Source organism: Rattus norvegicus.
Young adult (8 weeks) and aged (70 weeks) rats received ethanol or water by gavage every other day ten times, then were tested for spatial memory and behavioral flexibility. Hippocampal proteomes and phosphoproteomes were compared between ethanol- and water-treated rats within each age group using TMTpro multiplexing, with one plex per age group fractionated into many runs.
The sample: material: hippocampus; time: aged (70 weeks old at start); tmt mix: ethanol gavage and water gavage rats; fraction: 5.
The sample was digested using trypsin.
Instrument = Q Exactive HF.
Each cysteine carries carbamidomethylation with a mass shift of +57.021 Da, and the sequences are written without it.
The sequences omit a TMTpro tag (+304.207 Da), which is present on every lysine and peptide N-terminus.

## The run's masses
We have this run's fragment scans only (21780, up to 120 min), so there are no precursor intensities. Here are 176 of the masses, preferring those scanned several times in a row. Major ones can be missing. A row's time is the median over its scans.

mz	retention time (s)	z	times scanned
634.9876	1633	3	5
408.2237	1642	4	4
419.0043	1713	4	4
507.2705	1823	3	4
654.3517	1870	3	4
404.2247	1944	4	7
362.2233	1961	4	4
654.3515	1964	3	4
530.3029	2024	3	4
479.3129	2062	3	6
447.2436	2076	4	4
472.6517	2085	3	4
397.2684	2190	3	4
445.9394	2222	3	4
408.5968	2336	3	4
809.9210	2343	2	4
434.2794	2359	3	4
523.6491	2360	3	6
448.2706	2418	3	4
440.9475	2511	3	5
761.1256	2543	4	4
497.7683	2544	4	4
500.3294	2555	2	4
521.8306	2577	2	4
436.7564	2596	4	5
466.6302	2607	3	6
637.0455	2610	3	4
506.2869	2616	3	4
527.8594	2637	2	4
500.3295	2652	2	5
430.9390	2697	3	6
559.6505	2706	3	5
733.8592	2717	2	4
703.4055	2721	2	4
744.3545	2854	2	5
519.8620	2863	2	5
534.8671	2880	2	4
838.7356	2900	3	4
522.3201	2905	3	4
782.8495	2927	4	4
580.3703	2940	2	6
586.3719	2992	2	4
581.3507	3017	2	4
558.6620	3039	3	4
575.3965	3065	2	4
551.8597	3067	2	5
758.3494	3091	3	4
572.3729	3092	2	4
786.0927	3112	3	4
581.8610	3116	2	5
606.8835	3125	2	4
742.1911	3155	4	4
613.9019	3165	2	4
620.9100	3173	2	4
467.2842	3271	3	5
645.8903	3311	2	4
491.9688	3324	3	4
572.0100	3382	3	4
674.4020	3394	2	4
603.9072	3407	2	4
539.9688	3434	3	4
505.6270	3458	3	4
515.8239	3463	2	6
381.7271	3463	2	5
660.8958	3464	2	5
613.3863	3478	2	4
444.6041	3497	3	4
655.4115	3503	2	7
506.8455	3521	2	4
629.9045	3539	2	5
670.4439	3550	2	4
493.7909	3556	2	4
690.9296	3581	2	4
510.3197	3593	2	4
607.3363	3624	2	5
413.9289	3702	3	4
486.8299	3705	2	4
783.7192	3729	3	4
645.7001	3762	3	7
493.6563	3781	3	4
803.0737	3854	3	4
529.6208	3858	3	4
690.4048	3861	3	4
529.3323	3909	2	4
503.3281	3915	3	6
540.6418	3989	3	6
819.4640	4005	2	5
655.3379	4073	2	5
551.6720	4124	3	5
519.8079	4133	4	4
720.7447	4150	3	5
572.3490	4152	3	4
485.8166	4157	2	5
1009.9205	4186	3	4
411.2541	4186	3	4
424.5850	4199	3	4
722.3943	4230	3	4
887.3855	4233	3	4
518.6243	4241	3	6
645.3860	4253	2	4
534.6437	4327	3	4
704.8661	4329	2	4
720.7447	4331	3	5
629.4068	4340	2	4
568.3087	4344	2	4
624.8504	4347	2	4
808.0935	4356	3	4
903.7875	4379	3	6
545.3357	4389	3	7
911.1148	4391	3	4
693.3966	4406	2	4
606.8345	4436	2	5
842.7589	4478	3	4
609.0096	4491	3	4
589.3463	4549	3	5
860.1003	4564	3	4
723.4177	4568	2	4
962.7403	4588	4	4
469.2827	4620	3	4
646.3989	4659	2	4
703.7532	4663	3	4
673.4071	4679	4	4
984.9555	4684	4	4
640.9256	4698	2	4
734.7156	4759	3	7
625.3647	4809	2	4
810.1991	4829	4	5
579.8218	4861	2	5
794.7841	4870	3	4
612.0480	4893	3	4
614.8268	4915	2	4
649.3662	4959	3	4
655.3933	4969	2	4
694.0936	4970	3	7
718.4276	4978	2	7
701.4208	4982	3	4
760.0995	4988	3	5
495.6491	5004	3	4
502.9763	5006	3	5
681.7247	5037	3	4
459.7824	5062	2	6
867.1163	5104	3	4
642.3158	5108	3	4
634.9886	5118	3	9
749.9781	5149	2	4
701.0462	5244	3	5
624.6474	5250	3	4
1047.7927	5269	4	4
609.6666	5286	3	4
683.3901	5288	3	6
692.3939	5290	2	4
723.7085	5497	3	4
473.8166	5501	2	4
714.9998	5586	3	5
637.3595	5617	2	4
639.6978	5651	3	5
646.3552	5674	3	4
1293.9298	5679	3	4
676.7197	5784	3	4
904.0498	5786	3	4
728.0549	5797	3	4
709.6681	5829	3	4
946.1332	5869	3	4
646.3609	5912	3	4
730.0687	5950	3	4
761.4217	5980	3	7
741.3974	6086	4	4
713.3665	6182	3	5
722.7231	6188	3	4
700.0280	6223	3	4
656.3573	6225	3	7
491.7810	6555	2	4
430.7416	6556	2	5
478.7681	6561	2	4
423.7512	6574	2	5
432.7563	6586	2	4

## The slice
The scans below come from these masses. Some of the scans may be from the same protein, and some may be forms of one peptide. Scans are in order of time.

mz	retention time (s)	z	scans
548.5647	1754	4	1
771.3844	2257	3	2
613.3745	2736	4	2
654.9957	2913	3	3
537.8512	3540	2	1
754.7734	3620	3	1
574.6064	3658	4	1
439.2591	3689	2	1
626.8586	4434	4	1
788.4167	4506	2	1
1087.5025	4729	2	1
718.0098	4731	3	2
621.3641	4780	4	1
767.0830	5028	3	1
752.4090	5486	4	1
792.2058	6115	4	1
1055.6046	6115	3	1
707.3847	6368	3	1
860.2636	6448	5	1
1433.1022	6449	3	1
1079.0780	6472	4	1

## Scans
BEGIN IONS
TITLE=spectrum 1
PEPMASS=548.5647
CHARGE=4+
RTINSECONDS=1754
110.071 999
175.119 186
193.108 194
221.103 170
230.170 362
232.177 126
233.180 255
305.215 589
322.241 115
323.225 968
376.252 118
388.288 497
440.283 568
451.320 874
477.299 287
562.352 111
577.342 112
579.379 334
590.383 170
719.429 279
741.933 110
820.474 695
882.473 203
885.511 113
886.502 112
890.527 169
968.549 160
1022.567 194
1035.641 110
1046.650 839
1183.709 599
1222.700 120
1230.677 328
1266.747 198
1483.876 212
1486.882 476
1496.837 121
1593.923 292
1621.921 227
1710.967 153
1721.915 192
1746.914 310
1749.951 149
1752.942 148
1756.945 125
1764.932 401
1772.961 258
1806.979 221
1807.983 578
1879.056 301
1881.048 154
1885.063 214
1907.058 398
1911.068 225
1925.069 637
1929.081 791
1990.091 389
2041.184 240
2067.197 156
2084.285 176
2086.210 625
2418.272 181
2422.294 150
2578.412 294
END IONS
Assignments: none
Rank 1: unidentified

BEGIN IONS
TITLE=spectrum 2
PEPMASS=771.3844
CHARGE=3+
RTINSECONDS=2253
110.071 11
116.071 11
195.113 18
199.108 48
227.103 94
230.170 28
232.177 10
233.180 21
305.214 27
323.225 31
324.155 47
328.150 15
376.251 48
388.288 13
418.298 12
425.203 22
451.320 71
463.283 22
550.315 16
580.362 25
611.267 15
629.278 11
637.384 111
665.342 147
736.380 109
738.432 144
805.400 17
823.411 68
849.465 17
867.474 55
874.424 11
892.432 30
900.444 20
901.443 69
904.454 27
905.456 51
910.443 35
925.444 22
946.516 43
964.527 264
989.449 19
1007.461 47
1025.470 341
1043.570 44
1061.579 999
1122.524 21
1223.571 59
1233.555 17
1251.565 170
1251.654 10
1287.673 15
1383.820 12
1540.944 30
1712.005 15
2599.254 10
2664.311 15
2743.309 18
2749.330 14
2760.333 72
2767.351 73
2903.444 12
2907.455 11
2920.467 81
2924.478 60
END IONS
Assignments: 195.113 int PP; 199.108 int PE-CO; 227.103 int PE; 305.214 intact tag; 324.155 int PEP; 328.150 int PET; 376.251 b1; 425.203 int PPET; 451.320 y1; 463.283 b2; 550.315 b3; 580.362 y2; 611.267 int PPETGE; 637.384 y3; 665.342 b4; 736.380 b5; 738.432 y4; 805.400 b6-H2O; 823.411 b6; 849.465 y5-H2O; 867.474 y5; 892.432 b7-H2O; 910.443 b7; 946.516 y6-H2O; 964.527 y6; 1007.461 b8-H2O; 1025.470 b8; 1043.570 y7-H2O; 1061.579 y7; 1122.524 b9; 1223.571 a10; 1233.555 b10-H2O; 1251.565 b10; 1287.673 y9
Rank 1: ASSDASSDPEPPETGEK (confident)

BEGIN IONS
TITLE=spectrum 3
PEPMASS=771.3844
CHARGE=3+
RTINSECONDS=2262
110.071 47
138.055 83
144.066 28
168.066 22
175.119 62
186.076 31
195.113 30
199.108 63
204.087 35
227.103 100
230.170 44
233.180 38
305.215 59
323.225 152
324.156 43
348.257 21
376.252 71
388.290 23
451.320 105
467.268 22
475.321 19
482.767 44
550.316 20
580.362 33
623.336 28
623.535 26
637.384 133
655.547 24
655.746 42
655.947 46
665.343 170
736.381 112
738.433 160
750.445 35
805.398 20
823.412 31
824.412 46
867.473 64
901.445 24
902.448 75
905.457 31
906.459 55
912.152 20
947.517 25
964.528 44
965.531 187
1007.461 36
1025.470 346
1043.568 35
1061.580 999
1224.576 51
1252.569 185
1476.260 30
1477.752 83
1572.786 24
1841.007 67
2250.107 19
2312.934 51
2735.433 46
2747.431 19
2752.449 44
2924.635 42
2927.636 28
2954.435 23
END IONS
Same precursor as scan 2 and at about the same time. Recurring here: scan 2's b8, y1, y2, y3, y4, y5, y6 and y7.
Assignments: 195.113 int PP; 199.108 int PE-CO; 227.103 int PE; 305.215 intact tag; 324.156 int PEP; 348.257 a1; 376.252 b1; 451.320 y1; 482.767 y6++; 550.316 b3; 580.362 y2; 637.384 y3; 665.343 b4; 736.381 b5; 738.433 y4; 805.398 b6-H2O; 823.412 b6; 824.412 y13++; 867.473 y5; 964.528 y6; 1007.461 b8-H2O; 1025.470 b8; 1043.568 y7-H2O; 1061.580 y7
Rank 1: ASSDASSDPEPPETGEK (confident)

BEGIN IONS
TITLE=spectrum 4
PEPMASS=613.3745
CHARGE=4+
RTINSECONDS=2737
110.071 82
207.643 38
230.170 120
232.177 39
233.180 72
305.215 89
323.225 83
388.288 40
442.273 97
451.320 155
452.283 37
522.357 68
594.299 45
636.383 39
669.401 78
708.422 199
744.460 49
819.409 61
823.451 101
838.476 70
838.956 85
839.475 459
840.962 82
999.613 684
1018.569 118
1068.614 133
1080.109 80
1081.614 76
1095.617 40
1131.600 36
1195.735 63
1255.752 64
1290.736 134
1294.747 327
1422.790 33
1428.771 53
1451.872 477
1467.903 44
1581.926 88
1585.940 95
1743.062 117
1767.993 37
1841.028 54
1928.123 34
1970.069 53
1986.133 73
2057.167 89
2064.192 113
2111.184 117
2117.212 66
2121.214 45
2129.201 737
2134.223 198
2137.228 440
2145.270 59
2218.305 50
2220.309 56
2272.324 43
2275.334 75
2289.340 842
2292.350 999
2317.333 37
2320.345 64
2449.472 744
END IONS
Assignments: 305.215 intact tag; 451.320 y1; 452.283 b1; 522.357 y2; 669.401 y7-NH3++; 708.422 y4; 744.460 int KDPV; 823.451 y5; 999.613 b3; 1195.735 b5; 1255.752 y6; 1451.872 y8; 1743.062 b7
Rank 1: FKDPVKDGEAK (confident)

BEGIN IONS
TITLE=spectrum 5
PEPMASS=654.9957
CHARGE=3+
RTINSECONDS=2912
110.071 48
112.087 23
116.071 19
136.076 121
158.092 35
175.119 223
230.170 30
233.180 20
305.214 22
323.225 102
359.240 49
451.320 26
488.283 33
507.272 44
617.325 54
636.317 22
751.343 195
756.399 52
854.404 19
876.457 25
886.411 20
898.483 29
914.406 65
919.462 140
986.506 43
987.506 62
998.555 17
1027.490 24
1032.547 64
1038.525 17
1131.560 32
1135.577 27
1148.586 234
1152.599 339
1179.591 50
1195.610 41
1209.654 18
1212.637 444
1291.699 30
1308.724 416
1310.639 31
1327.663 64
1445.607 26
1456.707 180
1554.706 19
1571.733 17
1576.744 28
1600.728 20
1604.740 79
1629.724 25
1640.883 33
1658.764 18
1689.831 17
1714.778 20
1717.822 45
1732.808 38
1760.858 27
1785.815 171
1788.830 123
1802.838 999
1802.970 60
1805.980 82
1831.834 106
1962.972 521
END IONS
Assignments: 112.087 immonium R-NH3; 136.076 immonium Y; 158.092 y1-NH3; 175.119 y1; 305.214 intact tag; 359.240 y3; 488.283 y4; 507.272 b2; 617.325 y5; 636.317 b3; 751.343 b4; 756.399 y6-NH3; 886.411 a5; 914.406 b5; 919.462 y7-NH3; 1027.490 b6; 1032.547 y8-NH3; 1195.610 y9-NH3; 1212.637 y9; 1310.639 y10-NH3; 1327.663 y10; 1456.707 y11; 1554.706 y12-NH3; 1571.733 y12; 1576.744 a10; 1604.740 b10; 1689.831 a11; 1717.822 b11; 1962.972 p
Rank 1: SDEDYLYREELAR (confident)

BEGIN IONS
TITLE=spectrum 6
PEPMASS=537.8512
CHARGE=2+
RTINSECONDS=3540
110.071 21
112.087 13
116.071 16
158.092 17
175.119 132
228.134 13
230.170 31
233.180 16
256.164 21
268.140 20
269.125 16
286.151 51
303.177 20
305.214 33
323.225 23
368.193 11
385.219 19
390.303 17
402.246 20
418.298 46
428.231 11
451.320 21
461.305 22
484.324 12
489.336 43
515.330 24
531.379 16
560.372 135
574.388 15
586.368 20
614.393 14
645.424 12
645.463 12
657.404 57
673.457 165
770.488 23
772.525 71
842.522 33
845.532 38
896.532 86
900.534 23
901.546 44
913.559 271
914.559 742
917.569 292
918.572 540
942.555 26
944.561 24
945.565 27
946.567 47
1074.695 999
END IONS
Assignments: 112.087 immonium R-NH3; 158.092 y1-NH3; 175.119 y1; 286.151 y2-NH3; 303.177 y2; 305.214 intact tag; 385.219 y3-NH3; 390.303 a1; 402.246 y3; 418.298 b1; 489.336 b2; 515.330 y4; 560.372 b3; 586.368 y5; 645.463 a4; 657.404 y6; 673.457 b4; 772.525 b5; 1074.695 p
Rank 1: LAALVQR (confident)

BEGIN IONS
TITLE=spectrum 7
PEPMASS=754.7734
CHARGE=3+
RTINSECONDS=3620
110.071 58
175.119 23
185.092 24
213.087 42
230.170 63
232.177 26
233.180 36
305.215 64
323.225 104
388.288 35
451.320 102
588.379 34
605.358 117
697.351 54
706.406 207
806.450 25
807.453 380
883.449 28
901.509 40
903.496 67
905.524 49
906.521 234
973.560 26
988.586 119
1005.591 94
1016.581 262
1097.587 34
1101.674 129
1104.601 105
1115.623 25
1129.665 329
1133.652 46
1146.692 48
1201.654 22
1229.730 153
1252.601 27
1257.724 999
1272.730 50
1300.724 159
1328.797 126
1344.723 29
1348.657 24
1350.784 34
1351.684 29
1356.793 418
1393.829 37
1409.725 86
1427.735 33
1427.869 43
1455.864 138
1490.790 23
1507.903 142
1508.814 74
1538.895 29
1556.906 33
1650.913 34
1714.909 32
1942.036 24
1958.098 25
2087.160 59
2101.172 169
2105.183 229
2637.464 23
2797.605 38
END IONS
Assignments: 305.215 intact tag; 451.320 y1; 605.358 y3; 706.406 y4; 807.453 y5; 901.509 y15++; 903.496 b6; 906.521 y6; 988.586 a7; 1005.591 y7; 1016.581 b7; 1101.674 a8; 1129.665 b8; 1133.652 y8; 1229.730 a9; 1257.724 b9; 1328.797 a10; 1356.793 b10; 1427.869 a11; 1455.864 b11; 1538.895 b12-H2O; 1556.906 b12
Rank 1: RPNSGSLIQVVTTD[-18.0106]GK (likely); alternatively RPNSGSLIQVVTT[-18.0106]DGK (unlikely)
The doubt is over which residue is modified.

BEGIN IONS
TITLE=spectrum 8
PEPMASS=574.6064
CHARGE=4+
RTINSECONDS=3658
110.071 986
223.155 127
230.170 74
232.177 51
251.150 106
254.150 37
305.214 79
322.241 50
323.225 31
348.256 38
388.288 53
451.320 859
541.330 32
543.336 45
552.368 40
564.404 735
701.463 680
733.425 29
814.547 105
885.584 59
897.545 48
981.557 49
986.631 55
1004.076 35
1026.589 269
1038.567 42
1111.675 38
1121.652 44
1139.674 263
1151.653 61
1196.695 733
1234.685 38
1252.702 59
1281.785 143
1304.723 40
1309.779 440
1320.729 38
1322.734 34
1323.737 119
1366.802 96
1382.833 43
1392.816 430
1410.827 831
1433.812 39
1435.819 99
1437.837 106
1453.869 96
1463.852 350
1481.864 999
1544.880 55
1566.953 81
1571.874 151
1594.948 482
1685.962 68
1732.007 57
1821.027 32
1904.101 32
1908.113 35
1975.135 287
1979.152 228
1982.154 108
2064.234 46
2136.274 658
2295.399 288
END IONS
Assignments: 110.071 immonium H; 223.155 int LH-CO; 251.150 int LH; 305.214 intact tag; 451.320 y1; 564.404 y2; 701.463 y3; 814.547 y4; 885.584 y5; 897.545 b2; 986.631 y6; 1026.589 b3; 1111.675 a4; 1139.674 b4; 1196.695 b5; 1281.785 a6; 1309.779 b6; 1382.833 a7; 1392.816 b7-H2O; 1410.827 b7; 1453.869 a8; 1463.852 b8-H2O; 1481.864 b8; 1566.953 a9; 1594.948 b9; 1732.007 b10; 2295.399 p
Rank 1: CKELGITALHIK (confident)

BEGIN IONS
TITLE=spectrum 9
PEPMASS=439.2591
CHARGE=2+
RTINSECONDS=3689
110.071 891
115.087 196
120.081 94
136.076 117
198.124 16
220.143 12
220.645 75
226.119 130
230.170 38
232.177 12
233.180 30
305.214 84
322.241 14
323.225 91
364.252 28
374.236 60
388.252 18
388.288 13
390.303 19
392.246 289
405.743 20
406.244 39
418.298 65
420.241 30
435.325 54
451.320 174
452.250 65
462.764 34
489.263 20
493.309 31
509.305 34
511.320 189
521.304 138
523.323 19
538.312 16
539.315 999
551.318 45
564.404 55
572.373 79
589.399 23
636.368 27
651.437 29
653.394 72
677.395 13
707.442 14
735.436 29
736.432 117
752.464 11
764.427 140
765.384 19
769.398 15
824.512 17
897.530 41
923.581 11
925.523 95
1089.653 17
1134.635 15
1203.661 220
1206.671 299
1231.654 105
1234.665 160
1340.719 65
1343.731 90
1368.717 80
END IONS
Assignments: none
Rank 1: unassigned

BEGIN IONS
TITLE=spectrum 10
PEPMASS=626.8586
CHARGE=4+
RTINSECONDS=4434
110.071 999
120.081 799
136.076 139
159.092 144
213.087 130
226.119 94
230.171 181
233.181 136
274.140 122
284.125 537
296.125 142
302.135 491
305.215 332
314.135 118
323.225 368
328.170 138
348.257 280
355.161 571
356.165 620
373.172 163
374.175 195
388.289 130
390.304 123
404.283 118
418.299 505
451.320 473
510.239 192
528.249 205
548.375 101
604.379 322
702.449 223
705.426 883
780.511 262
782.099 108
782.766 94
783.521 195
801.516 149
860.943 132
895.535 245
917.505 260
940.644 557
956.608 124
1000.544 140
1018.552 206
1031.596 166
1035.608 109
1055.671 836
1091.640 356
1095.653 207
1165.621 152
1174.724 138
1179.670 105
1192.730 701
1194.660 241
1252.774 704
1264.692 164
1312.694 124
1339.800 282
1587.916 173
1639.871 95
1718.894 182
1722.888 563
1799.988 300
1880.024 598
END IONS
Assignments: 110.071 immonium H; 120.081 immonium F; 159.092 immonium W; 213.087 int PD; 296.125 int TPD-H2O; 305.215 intact tag; 314.135 int TPD; 390.304 a1; 418.299 b1; 451.320 y1; 604.379 b2; 705.426 b3; 917.505 b5; 940.644 y3; 1000.544 b6-H2O; 1018.552 b6; 1055.671 y4; 1165.621 b7; 1192.730 y5; 1312.694 b8; 1339.800 y6; 1587.916 y8; 1799.988 y10
Rank 1: IWTPDTFFHN[+0.9840]GKK (confident)

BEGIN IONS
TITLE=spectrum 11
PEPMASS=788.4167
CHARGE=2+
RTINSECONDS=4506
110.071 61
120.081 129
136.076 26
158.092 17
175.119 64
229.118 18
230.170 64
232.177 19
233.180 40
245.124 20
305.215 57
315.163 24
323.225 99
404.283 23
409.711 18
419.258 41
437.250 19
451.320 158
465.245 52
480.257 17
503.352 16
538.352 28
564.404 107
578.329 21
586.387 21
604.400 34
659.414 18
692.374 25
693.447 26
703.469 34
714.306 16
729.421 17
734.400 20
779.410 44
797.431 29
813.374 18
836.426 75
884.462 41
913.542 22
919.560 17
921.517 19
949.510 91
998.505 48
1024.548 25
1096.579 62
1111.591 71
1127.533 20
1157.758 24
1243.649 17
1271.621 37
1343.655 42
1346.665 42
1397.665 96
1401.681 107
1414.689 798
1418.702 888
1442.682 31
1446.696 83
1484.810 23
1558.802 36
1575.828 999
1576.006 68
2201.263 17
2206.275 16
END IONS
Assignments: 120.081 immonium F; 158.092 y1-NH3; 175.119 y1; 245.124 y2-NH3; 305.215 intact tag; 437.250 a1; 465.245 b1; 480.257 y4; 578.329 b2; 692.374 b3; 779.410 b4; 797.431 y7; 836.426 b5; 884.462 y8; 921.517 a6; 949.510 b6; 998.505 y9; 1096.579 b7; 1111.591 y10; 1243.649 b8; 1575.828 p
Rank 1: CLNSGLFFASR (confident)

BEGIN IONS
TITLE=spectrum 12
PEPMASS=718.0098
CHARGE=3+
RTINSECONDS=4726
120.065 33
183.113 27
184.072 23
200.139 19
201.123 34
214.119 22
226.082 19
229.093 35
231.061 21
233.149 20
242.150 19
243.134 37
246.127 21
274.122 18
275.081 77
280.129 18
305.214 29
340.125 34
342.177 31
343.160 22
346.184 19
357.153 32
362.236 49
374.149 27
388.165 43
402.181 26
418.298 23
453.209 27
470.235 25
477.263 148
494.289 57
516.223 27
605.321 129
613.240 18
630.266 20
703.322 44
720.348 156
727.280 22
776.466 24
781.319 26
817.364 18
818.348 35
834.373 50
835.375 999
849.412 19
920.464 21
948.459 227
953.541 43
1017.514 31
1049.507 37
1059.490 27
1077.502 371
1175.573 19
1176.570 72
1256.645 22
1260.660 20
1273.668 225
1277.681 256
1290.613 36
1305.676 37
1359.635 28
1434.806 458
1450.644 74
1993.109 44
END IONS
Assignments: 120.065 y1; 214.119 int VN; 229.093 int NN; 231.061 int DD; 233.149 y2; 242.150 int LQ; 243.134 int LE; 246.127 int CL-CO; 274.122 int CL; 275.081 int NC; 305.214 intact tag; 342.177 int NNL; 343.160 int EVN; 357.153 int QNN; 362.236 b1; 374.149 int VNC; 388.165 int NCL; 402.181 int CLQ; 470.235 int LQNN; 477.263 b2; 516.223 int NCLQ; 605.321 b3; 703.322 b4-NH3; 720.348 b4; 817.364 b5-H2O; 818.348 b5-NH3; 835.375 b5; 920.464 a6; 948.459 b6; 1049.507 a7; 1059.490 b7-H2O; 1077.502 b7; 1176.570 b8; 1290.613 b9; 1450.644 b10
Rank 1: GDQDDLEVNCLQNNLT (confident)

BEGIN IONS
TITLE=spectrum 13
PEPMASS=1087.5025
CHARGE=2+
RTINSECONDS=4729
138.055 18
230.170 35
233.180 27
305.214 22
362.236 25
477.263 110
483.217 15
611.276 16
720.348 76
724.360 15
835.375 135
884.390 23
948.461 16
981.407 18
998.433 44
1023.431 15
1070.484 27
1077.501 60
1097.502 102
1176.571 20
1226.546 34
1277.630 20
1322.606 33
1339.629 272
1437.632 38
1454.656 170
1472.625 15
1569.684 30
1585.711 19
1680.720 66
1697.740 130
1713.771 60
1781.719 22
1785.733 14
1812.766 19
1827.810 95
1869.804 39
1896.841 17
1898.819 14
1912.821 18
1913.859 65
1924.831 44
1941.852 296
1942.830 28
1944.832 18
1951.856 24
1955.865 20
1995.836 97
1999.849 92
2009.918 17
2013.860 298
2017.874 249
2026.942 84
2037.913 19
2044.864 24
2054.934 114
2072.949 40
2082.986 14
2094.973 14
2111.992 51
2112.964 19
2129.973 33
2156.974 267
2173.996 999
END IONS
Assignments: none
Rank 1: unassigned

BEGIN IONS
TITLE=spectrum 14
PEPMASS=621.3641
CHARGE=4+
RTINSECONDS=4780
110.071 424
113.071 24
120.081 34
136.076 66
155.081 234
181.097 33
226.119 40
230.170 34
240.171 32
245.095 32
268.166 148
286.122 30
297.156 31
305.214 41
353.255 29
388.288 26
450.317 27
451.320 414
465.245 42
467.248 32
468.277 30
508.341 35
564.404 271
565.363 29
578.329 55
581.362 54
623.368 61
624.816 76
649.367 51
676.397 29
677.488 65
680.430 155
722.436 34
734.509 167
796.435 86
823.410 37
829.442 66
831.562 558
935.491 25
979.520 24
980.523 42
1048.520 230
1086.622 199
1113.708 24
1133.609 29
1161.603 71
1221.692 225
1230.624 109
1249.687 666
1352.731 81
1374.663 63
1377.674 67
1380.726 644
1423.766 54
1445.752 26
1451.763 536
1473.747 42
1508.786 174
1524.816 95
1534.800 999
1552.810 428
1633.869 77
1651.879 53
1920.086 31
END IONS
Assignments: 136.076 immonium Y; 155.081 int PG; 268.166 int PGL; 305.214 intact tag; 451.320 y1; 564.404 y2; 677.488 y3; 734.509 y4; 831.562 y5; 1086.622 b8; 1221.692 a9; 1249.687 b9; 1352.731 a10; 1380.726 b10; 1423.766 a11; 1451.763 b11; 1524.816 a12; 1534.800 b12-H2O; 1552.810 b12; 1633.869 b13-H2O; 1651.879 b13
Rank 1: ARPGEITGYMATVPGLLK (confident)

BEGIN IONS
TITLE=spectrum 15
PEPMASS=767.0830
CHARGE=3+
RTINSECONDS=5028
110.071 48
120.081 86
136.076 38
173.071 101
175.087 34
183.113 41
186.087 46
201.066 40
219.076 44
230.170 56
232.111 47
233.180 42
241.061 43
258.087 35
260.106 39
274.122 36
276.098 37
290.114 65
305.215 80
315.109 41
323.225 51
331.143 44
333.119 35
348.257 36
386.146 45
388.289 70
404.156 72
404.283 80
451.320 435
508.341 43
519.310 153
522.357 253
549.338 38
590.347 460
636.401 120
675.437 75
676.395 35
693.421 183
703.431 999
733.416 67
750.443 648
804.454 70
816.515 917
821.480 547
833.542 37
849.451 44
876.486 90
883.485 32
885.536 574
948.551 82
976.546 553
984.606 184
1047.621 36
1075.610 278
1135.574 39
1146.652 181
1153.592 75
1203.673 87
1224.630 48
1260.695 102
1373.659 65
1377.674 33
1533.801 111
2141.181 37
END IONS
Assignments: 186.087 int NA; 232.111 int CV-CO; 260.106 int CV; 274.122 int LC; 276.098 int GW[+31.9898]; 290.114 int W[+31.9898]A; 305.215 intact tag; 331.143 int CVA; 333.119 int GGW[+31.9898]; 404.156 int AGGW[+31.9898]; 404.283 b1; 451.320 y1; 519.310 b2; 522.357 y2; 590.347 b3; 636.401 y3; 675.437 a4; 676.395 y4-NH3; 693.421 y4; 703.431 b4; 733.416 y5-NH3; 750.443 y5; 804.454 y6-NH3; 816.515 b5; 821.480 y6; 948.551 a6; 976.546 b6; 1047.621 a7; 1075.610 b7; 1146.652 b8; 1153.592 y9; 1203.673 b9; 1224.630 y10; 1260.695 b10
Rank 1: VDAILCVAGGW[+31.9898]AGGNAK (probable)

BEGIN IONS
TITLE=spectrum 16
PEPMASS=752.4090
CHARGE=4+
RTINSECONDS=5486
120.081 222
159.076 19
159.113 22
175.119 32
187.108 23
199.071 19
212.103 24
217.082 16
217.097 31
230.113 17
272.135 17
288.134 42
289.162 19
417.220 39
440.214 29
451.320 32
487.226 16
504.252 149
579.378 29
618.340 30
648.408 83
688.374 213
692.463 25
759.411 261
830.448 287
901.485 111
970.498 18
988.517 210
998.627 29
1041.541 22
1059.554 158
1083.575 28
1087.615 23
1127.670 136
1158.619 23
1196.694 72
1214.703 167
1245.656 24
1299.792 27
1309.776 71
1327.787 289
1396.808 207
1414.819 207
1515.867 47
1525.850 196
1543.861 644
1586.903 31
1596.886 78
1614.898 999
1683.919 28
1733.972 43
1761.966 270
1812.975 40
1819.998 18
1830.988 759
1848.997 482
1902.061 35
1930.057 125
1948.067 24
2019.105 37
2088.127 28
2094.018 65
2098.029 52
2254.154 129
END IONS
Assignments: 120.081 immonium F; 159.076 int AS; 159.113 int SV-CO; 175.119 y1; 187.108 int SV; 199.071 int ES-H2O; 212.103 int ASA-H2O; 217.082 int ES; 230.113 int ASA; 272.135 y2-NH3; 289.162 y2; 417.220 y3; 487.226 y4-NH3; 504.252 y4; 688.374 y6; 759.411 y7; 830.448 y8; 901.485 y9; 970.498 y10-H2O; 988.517 y10; 998.627 b3; 1041.541 y11-H2O; 1059.554 y11; 1127.670 b4; 1158.619 y12; 1196.694 b5-H2O; 1214.703 b5; 1245.656 y13; 1299.792 a6; 1309.776 b6-H2O; 1327.787 b6; 1396.808 b7-H2O; 1414.819 b7; 1515.867 a8; 1525.850 b8-H2O; 1543.861 b8; 1586.903 a9; 1596.886 b9-H2O; 1614.898 b9; 1733.972 a10; 1761.966 b10; 1830.988 b11-H2O; 1848.997 b11; 1930.057 b12-H2O; 1948.067 b12; 2019.105 b13; 2088.127 b14-H2O
Rank 1: KNFESLSEAFSVASAAAALSQNR (confident)

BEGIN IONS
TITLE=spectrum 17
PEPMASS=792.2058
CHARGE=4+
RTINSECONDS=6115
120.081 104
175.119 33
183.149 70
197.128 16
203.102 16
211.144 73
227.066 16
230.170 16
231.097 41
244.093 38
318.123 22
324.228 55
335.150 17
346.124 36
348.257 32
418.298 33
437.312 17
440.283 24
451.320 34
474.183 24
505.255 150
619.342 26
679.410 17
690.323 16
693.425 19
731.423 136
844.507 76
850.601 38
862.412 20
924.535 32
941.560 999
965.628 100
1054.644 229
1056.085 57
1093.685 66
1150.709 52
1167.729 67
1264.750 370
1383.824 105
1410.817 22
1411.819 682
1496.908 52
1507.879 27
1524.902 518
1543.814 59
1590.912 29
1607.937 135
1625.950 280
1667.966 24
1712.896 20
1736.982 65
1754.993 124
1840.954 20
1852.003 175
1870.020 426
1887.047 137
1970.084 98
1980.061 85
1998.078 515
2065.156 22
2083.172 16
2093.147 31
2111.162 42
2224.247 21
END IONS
Assignments: 120.081 immonium F; 175.119 y1; 183.149 int LP-CO; 203.102 int TE-CO; 211.144 int LP; 231.097 int TE; 244.093 int DQ; 318.123 y2-NH3; 324.228 int ILP; 335.150 y2; 346.124 int TED; 418.298 b1; 437.312 int ILPL; 474.183 int TEDQ; 505.255 y4; 731.423 y6; 844.507 y7; 850.601 b2; 924.535 y8-NH3; 941.560 y8; 965.628 b3; 1054.644 y9; 1056.085 b13++; 1093.685 b4; 1150.709 b5; 1167.729 y10; 1264.750 b6; 1383.824 a7; 1410.817 y12; 1411.819 b7; 1496.908 a8; 1507.879 b8-NH3; 1524.902 b8; 1607.937 b9-H2O; 1625.950 b9; 1736.982 b10-H2O; 1754.993 b10; 1852.003 b11-H2O; 1870.020 b11; 1970.084 a12; 1980.061 b12-H2O; 1998.078 b12; 2083.172 a13; 2093.147 b13-H2O; 2111.162 b13; 2224.247 b14
Rank 1: LKDQGNFLTEDQILPLLLGICR with an M+1 precursor (confident)

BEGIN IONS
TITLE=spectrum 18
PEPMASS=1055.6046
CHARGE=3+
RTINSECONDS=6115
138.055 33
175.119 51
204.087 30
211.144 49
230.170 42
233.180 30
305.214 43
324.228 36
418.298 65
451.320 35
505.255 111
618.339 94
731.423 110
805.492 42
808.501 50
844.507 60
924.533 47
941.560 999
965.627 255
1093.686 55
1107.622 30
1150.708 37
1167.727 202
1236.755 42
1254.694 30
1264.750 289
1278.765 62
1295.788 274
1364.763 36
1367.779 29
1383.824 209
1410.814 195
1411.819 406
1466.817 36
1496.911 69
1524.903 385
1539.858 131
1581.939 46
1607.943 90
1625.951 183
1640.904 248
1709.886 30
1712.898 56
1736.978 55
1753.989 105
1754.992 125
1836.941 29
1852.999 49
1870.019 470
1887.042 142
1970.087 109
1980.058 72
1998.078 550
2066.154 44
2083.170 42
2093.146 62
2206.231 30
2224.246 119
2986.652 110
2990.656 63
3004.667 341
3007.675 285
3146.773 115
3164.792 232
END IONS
Assignments: 175.119 y1; 211.144 int LP; 305.214 intact tag; 324.228 int ILP; 418.298 b1; 505.255 y4; 618.339 y5; 731.423 y6; 844.507 y7; 924.533 y8-NH3; 941.560 y8; 965.627 b3; 1093.686 b4; 1150.708 b5; 1167.727 y10; 1236.755 a6; 1264.750 b6; 1278.765 y11-NH3; 1295.788 y11; 1383.824 a7; 1410.814 y12; 1411.819 b7; 1496.911 a8; 1524.903 b8; 1539.858 y13; 1607.943 b9-H2O; 1625.951 b9; 1640.904 y14; 1736.978 b10-H2O; 1753.989 y15; 1754.992 b10; 1852.999 b11-NH3; 1870.019 b11; 1970.087 a12; 1980.058 b12-H2O; 1998.078 b12; 2093.146 b13-H2O; 2206.231 b14-H2O; 2224.246 b14; 3164.792 p
Rank 1: LKDQGNFLTEDQILPLLLGICR (confident)

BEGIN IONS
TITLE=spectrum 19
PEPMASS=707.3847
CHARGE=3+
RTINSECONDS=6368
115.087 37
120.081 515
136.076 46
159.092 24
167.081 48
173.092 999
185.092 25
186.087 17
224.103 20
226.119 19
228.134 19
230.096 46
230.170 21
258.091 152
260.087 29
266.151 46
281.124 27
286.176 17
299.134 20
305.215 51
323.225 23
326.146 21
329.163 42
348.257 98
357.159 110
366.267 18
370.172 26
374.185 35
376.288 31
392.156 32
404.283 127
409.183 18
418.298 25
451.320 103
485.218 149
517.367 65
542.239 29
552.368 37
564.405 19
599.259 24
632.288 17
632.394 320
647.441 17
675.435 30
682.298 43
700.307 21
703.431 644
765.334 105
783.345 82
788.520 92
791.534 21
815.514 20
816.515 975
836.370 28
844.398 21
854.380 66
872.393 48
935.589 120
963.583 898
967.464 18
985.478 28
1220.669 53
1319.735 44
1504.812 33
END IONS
Assignments: 120.081 immonium F; 173.092 y2; 186.087 int QG; 228.134 int VQ; 230.096 int PC-CO; 258.091 int PC; 286.176 y3; 305.215 intact tag; 357.159 int PCV; 376.288 a1; 404.283 b1; 485.218 int PCVQ; 517.367 b2; 542.239 int PCVQG; 599.259 int PCVQGG; 632.394 b3; 675.435 a4; 703.431 b4; 788.520 a5; 816.515 b5; 935.589 a6; 963.583 b6; 1220.669 b8; 1319.735 b9; 1504.812 b11
Rank 1: VLDALFPCVQGGTTAIPG (confident)

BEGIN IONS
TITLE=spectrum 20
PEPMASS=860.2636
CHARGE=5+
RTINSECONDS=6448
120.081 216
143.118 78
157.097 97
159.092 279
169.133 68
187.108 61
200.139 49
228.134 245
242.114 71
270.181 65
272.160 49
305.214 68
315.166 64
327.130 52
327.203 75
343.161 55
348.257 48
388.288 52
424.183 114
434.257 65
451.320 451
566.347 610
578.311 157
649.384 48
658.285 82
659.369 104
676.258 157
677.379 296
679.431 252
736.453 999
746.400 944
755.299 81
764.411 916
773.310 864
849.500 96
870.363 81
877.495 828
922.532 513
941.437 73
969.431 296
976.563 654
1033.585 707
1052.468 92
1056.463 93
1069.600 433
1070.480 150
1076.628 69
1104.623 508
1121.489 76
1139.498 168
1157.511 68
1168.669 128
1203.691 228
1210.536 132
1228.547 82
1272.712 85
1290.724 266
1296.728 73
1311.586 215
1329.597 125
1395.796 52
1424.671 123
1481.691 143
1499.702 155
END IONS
Assignments: 120.081 immonium F; 157.097 int VG; 159.092 immonium W; 187.108 int SV; 200.139 int VQ-CO; 228.134 int VQ; 270.181 int IVG; 272.160 int TLG; 305.214 intact tag; 315.166 int GAVS; 327.130 int PGGD; 327.203 int VQV; 424.183 int PPGGD; 434.257 b1; 451.320 y1; 566.347 y2; 578.311 b3; 649.384 a4; 659.369 b4-H2O; 677.379 b4; 679.431 y3; 736.453 y4; 746.400 b5-H2O; 764.411 b5; 849.500 a6; 877.495 b6; 922.532 y5; 976.563 b7; 1033.585 b8; 1069.600 y6; 1076.628 a9; 1104.623 b9; 1168.669 y7; 1203.691 b10; 1272.712 b11-H2O; 1290.724 b11; 1296.728 y8; 1395.796 y9
Rank 1: EGSVSIVGAVSPPGGDFSDPVTSATLGIVQVFWGLDK (confident)

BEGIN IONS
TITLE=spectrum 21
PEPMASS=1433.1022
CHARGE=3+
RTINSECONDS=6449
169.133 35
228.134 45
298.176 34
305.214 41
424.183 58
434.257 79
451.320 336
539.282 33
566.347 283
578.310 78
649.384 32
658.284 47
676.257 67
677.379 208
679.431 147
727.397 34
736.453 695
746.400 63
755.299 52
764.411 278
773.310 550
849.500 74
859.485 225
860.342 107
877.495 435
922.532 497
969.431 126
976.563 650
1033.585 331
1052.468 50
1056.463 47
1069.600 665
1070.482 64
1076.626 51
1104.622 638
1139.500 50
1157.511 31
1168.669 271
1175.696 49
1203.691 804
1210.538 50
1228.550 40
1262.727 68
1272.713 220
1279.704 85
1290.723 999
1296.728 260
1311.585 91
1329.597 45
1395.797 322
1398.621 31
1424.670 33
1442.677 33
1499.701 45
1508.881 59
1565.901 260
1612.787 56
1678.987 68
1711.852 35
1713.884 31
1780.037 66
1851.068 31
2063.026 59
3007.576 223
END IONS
Same neutral mass as scan 20, in a different charge state and at about the same time. Recurring here: scan 20's y2, y3, y4, y5, y6, y7, y8 and y9.
Assignments: 228.134 int VQ; 298.176 int PVT; 305.214 intact tag; 424.183 int PPGGD; 434.257 b1; 451.320 y1; 566.347 y2; 578.310 b3; 649.384 a4; 677.379 b4; 679.431 y3; 736.453 y4; 746.400 b5-H2O; 764.411 b5; 849.500 a6; 859.485 b6-H2O; 877.495 b6; 922.532 y5; 976.563 b7; 1033.585 b8; 1069.600 y6; 1076.626 a9; 1104.622 b9; 1168.669 y7; 1175.696 a10; 1203.691 b10; 1262.727 a11; 1272.713 b11-H2O; 1279.704 y8-NH3; 1290.723 b11; 1296.728 y8; 1395.797 y9; 1508.881 y10; 1565.901 y11; 1678.987 y12; 1713.884 b16; 1780.037 y13; 1851.068 y14; 2063.026 b19; 3007.576 y26
Rank 1: EGSVSIVGAVSPPGGDFSDPVTSATLGIVQVFWGLDK (confident)

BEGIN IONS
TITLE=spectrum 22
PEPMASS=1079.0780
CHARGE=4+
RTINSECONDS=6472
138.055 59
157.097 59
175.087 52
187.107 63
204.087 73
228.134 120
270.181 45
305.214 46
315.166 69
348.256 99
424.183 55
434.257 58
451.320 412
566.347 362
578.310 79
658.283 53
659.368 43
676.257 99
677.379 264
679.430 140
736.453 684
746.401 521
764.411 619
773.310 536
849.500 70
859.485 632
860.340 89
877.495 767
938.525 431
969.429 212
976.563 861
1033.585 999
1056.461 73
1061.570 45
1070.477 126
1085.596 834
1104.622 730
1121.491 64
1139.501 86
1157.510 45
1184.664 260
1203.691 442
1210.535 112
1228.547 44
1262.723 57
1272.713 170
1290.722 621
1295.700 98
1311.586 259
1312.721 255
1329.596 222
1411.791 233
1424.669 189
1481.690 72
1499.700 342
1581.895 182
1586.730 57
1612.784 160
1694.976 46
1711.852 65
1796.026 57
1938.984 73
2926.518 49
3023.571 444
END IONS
Against scan 21, the neutral mass is about 16.00 Da heavier. The peaks in common include that scan's b8, b9, b10, b11, y1, y2, y3 and y4. Moved by the same mass: that scan's y5 to 938.525, y6 to 1085.596, y7 to 1184.664, y8 to 1312.721, y9 to 1411.791.
Assignments: 157.097 int VG; 187.107 int SV; 228.134 int VQ; 270.181 int IVG; 305.214 intact tag; 315.166 int GAVS; 424.183 int PPGGD; 434.257 b1; 451.320 y1; 566.347 y2; 578.310 b3; 659.368 b4-H2O; 677.379 b4; 679.430 y3; 736.453 y4; 746.401 b5-H2O; 764.411 b5; 849.500 a6; 859.485 b6-H2O; 877.495 b6; 938.525 y5; 976.563 b7; 1033.585 b8; 1085.596 y6; 1104.622 b9; 1184.664 y7; 1203.691 b10; 1262.723 a11; 1272.713 b11-H2O; 1290.722 b11; 1295.700 y8-NH3; 1312.721 y8; 1411.791 y9; 1581.895 y11; 1694.976 y12; 1796.026 y13; 2926.518 y25; 3023.571 y26
Rank 1: EGSVSIVGAVSPPGGDFSDPVTSATLGIVQVFW[+15.9949]GLDK (probable)

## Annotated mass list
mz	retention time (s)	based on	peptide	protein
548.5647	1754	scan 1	unassigned	-
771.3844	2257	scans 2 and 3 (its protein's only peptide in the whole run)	ASSDASSDPEPPETGEK	Bin2 (rests on one peptide)
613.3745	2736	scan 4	FKDPVKDGEAK	Atp6v1a
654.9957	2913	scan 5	SDEDYLYREELAR	Por
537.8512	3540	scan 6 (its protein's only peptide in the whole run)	LAALVQR	Ccdc85b (rests on one peptide)
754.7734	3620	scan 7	RPNSGSLIQVVTTD[-18.0106]GK (site uncertain)	Qdpr
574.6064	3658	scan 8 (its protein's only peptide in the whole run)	CKELGITALHIK	Rps14 (rests on one peptide)
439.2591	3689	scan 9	unassigned	-
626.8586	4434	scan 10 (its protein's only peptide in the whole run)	IWTPDTFFHN[+0.9840]GKK	Gabra2 (or a close relative) (rests on one peptide)
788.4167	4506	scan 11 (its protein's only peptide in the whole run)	CLNSGLFFASR	Smpd3 (rests on one peptide)
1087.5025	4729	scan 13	unassigned	-
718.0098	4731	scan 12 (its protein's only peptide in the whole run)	GDQDDLEVNCLQNNLT	Cspg5 (rests on one peptide)
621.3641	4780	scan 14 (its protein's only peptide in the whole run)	ARPGEITGYMATVPGLLK	Myadm (rests on one peptide)
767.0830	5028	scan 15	VDAILCVAGGW[+31.9898]AGGNAK	Qdpr
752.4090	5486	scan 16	KNFESLSEAFSVASAAAALSQNR	Rpn2
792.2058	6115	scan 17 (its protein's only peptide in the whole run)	LKDQGNFLTEDQILPLLLGICR with an M+1 precursor	Stk16 (rests on one peptide)
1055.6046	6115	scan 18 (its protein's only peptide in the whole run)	LKDQGNFLTEDQILPLLLGICR	Stk16 (rests on one peptide)
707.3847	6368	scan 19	VLDALFPCVQGGTTAIPG	Atp6v1a
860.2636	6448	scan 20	EGSVSIVGAVSPPGGDFSDPVTSATLGIVQVFWGLDK	Atp6v1a
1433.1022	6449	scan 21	EGSVSIVGAVSPPGGDFSDPVTSATLGIVQVFWGLDK	Atp6v1a
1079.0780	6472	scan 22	EGSVSIVGAVSPPGGDFSDPVTSATLGIVQVFW[+15.9949]GLDK	Atp6v1a

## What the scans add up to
- Scans 4, 19, 20, 21 and 22: 3 peptides of V-type proton ATPase catalytic subunit A (Atp6v1a, A0A1W2Q641). These scans cover residues 279-296, 447-483 and 632-642 of its 663 residues.
- Scans 7 and 15: 2 peptides of Dihydropteridine reductase (Qdpr, P11348). These scans cover residues 77-93 and 218-233 of its 241 residues.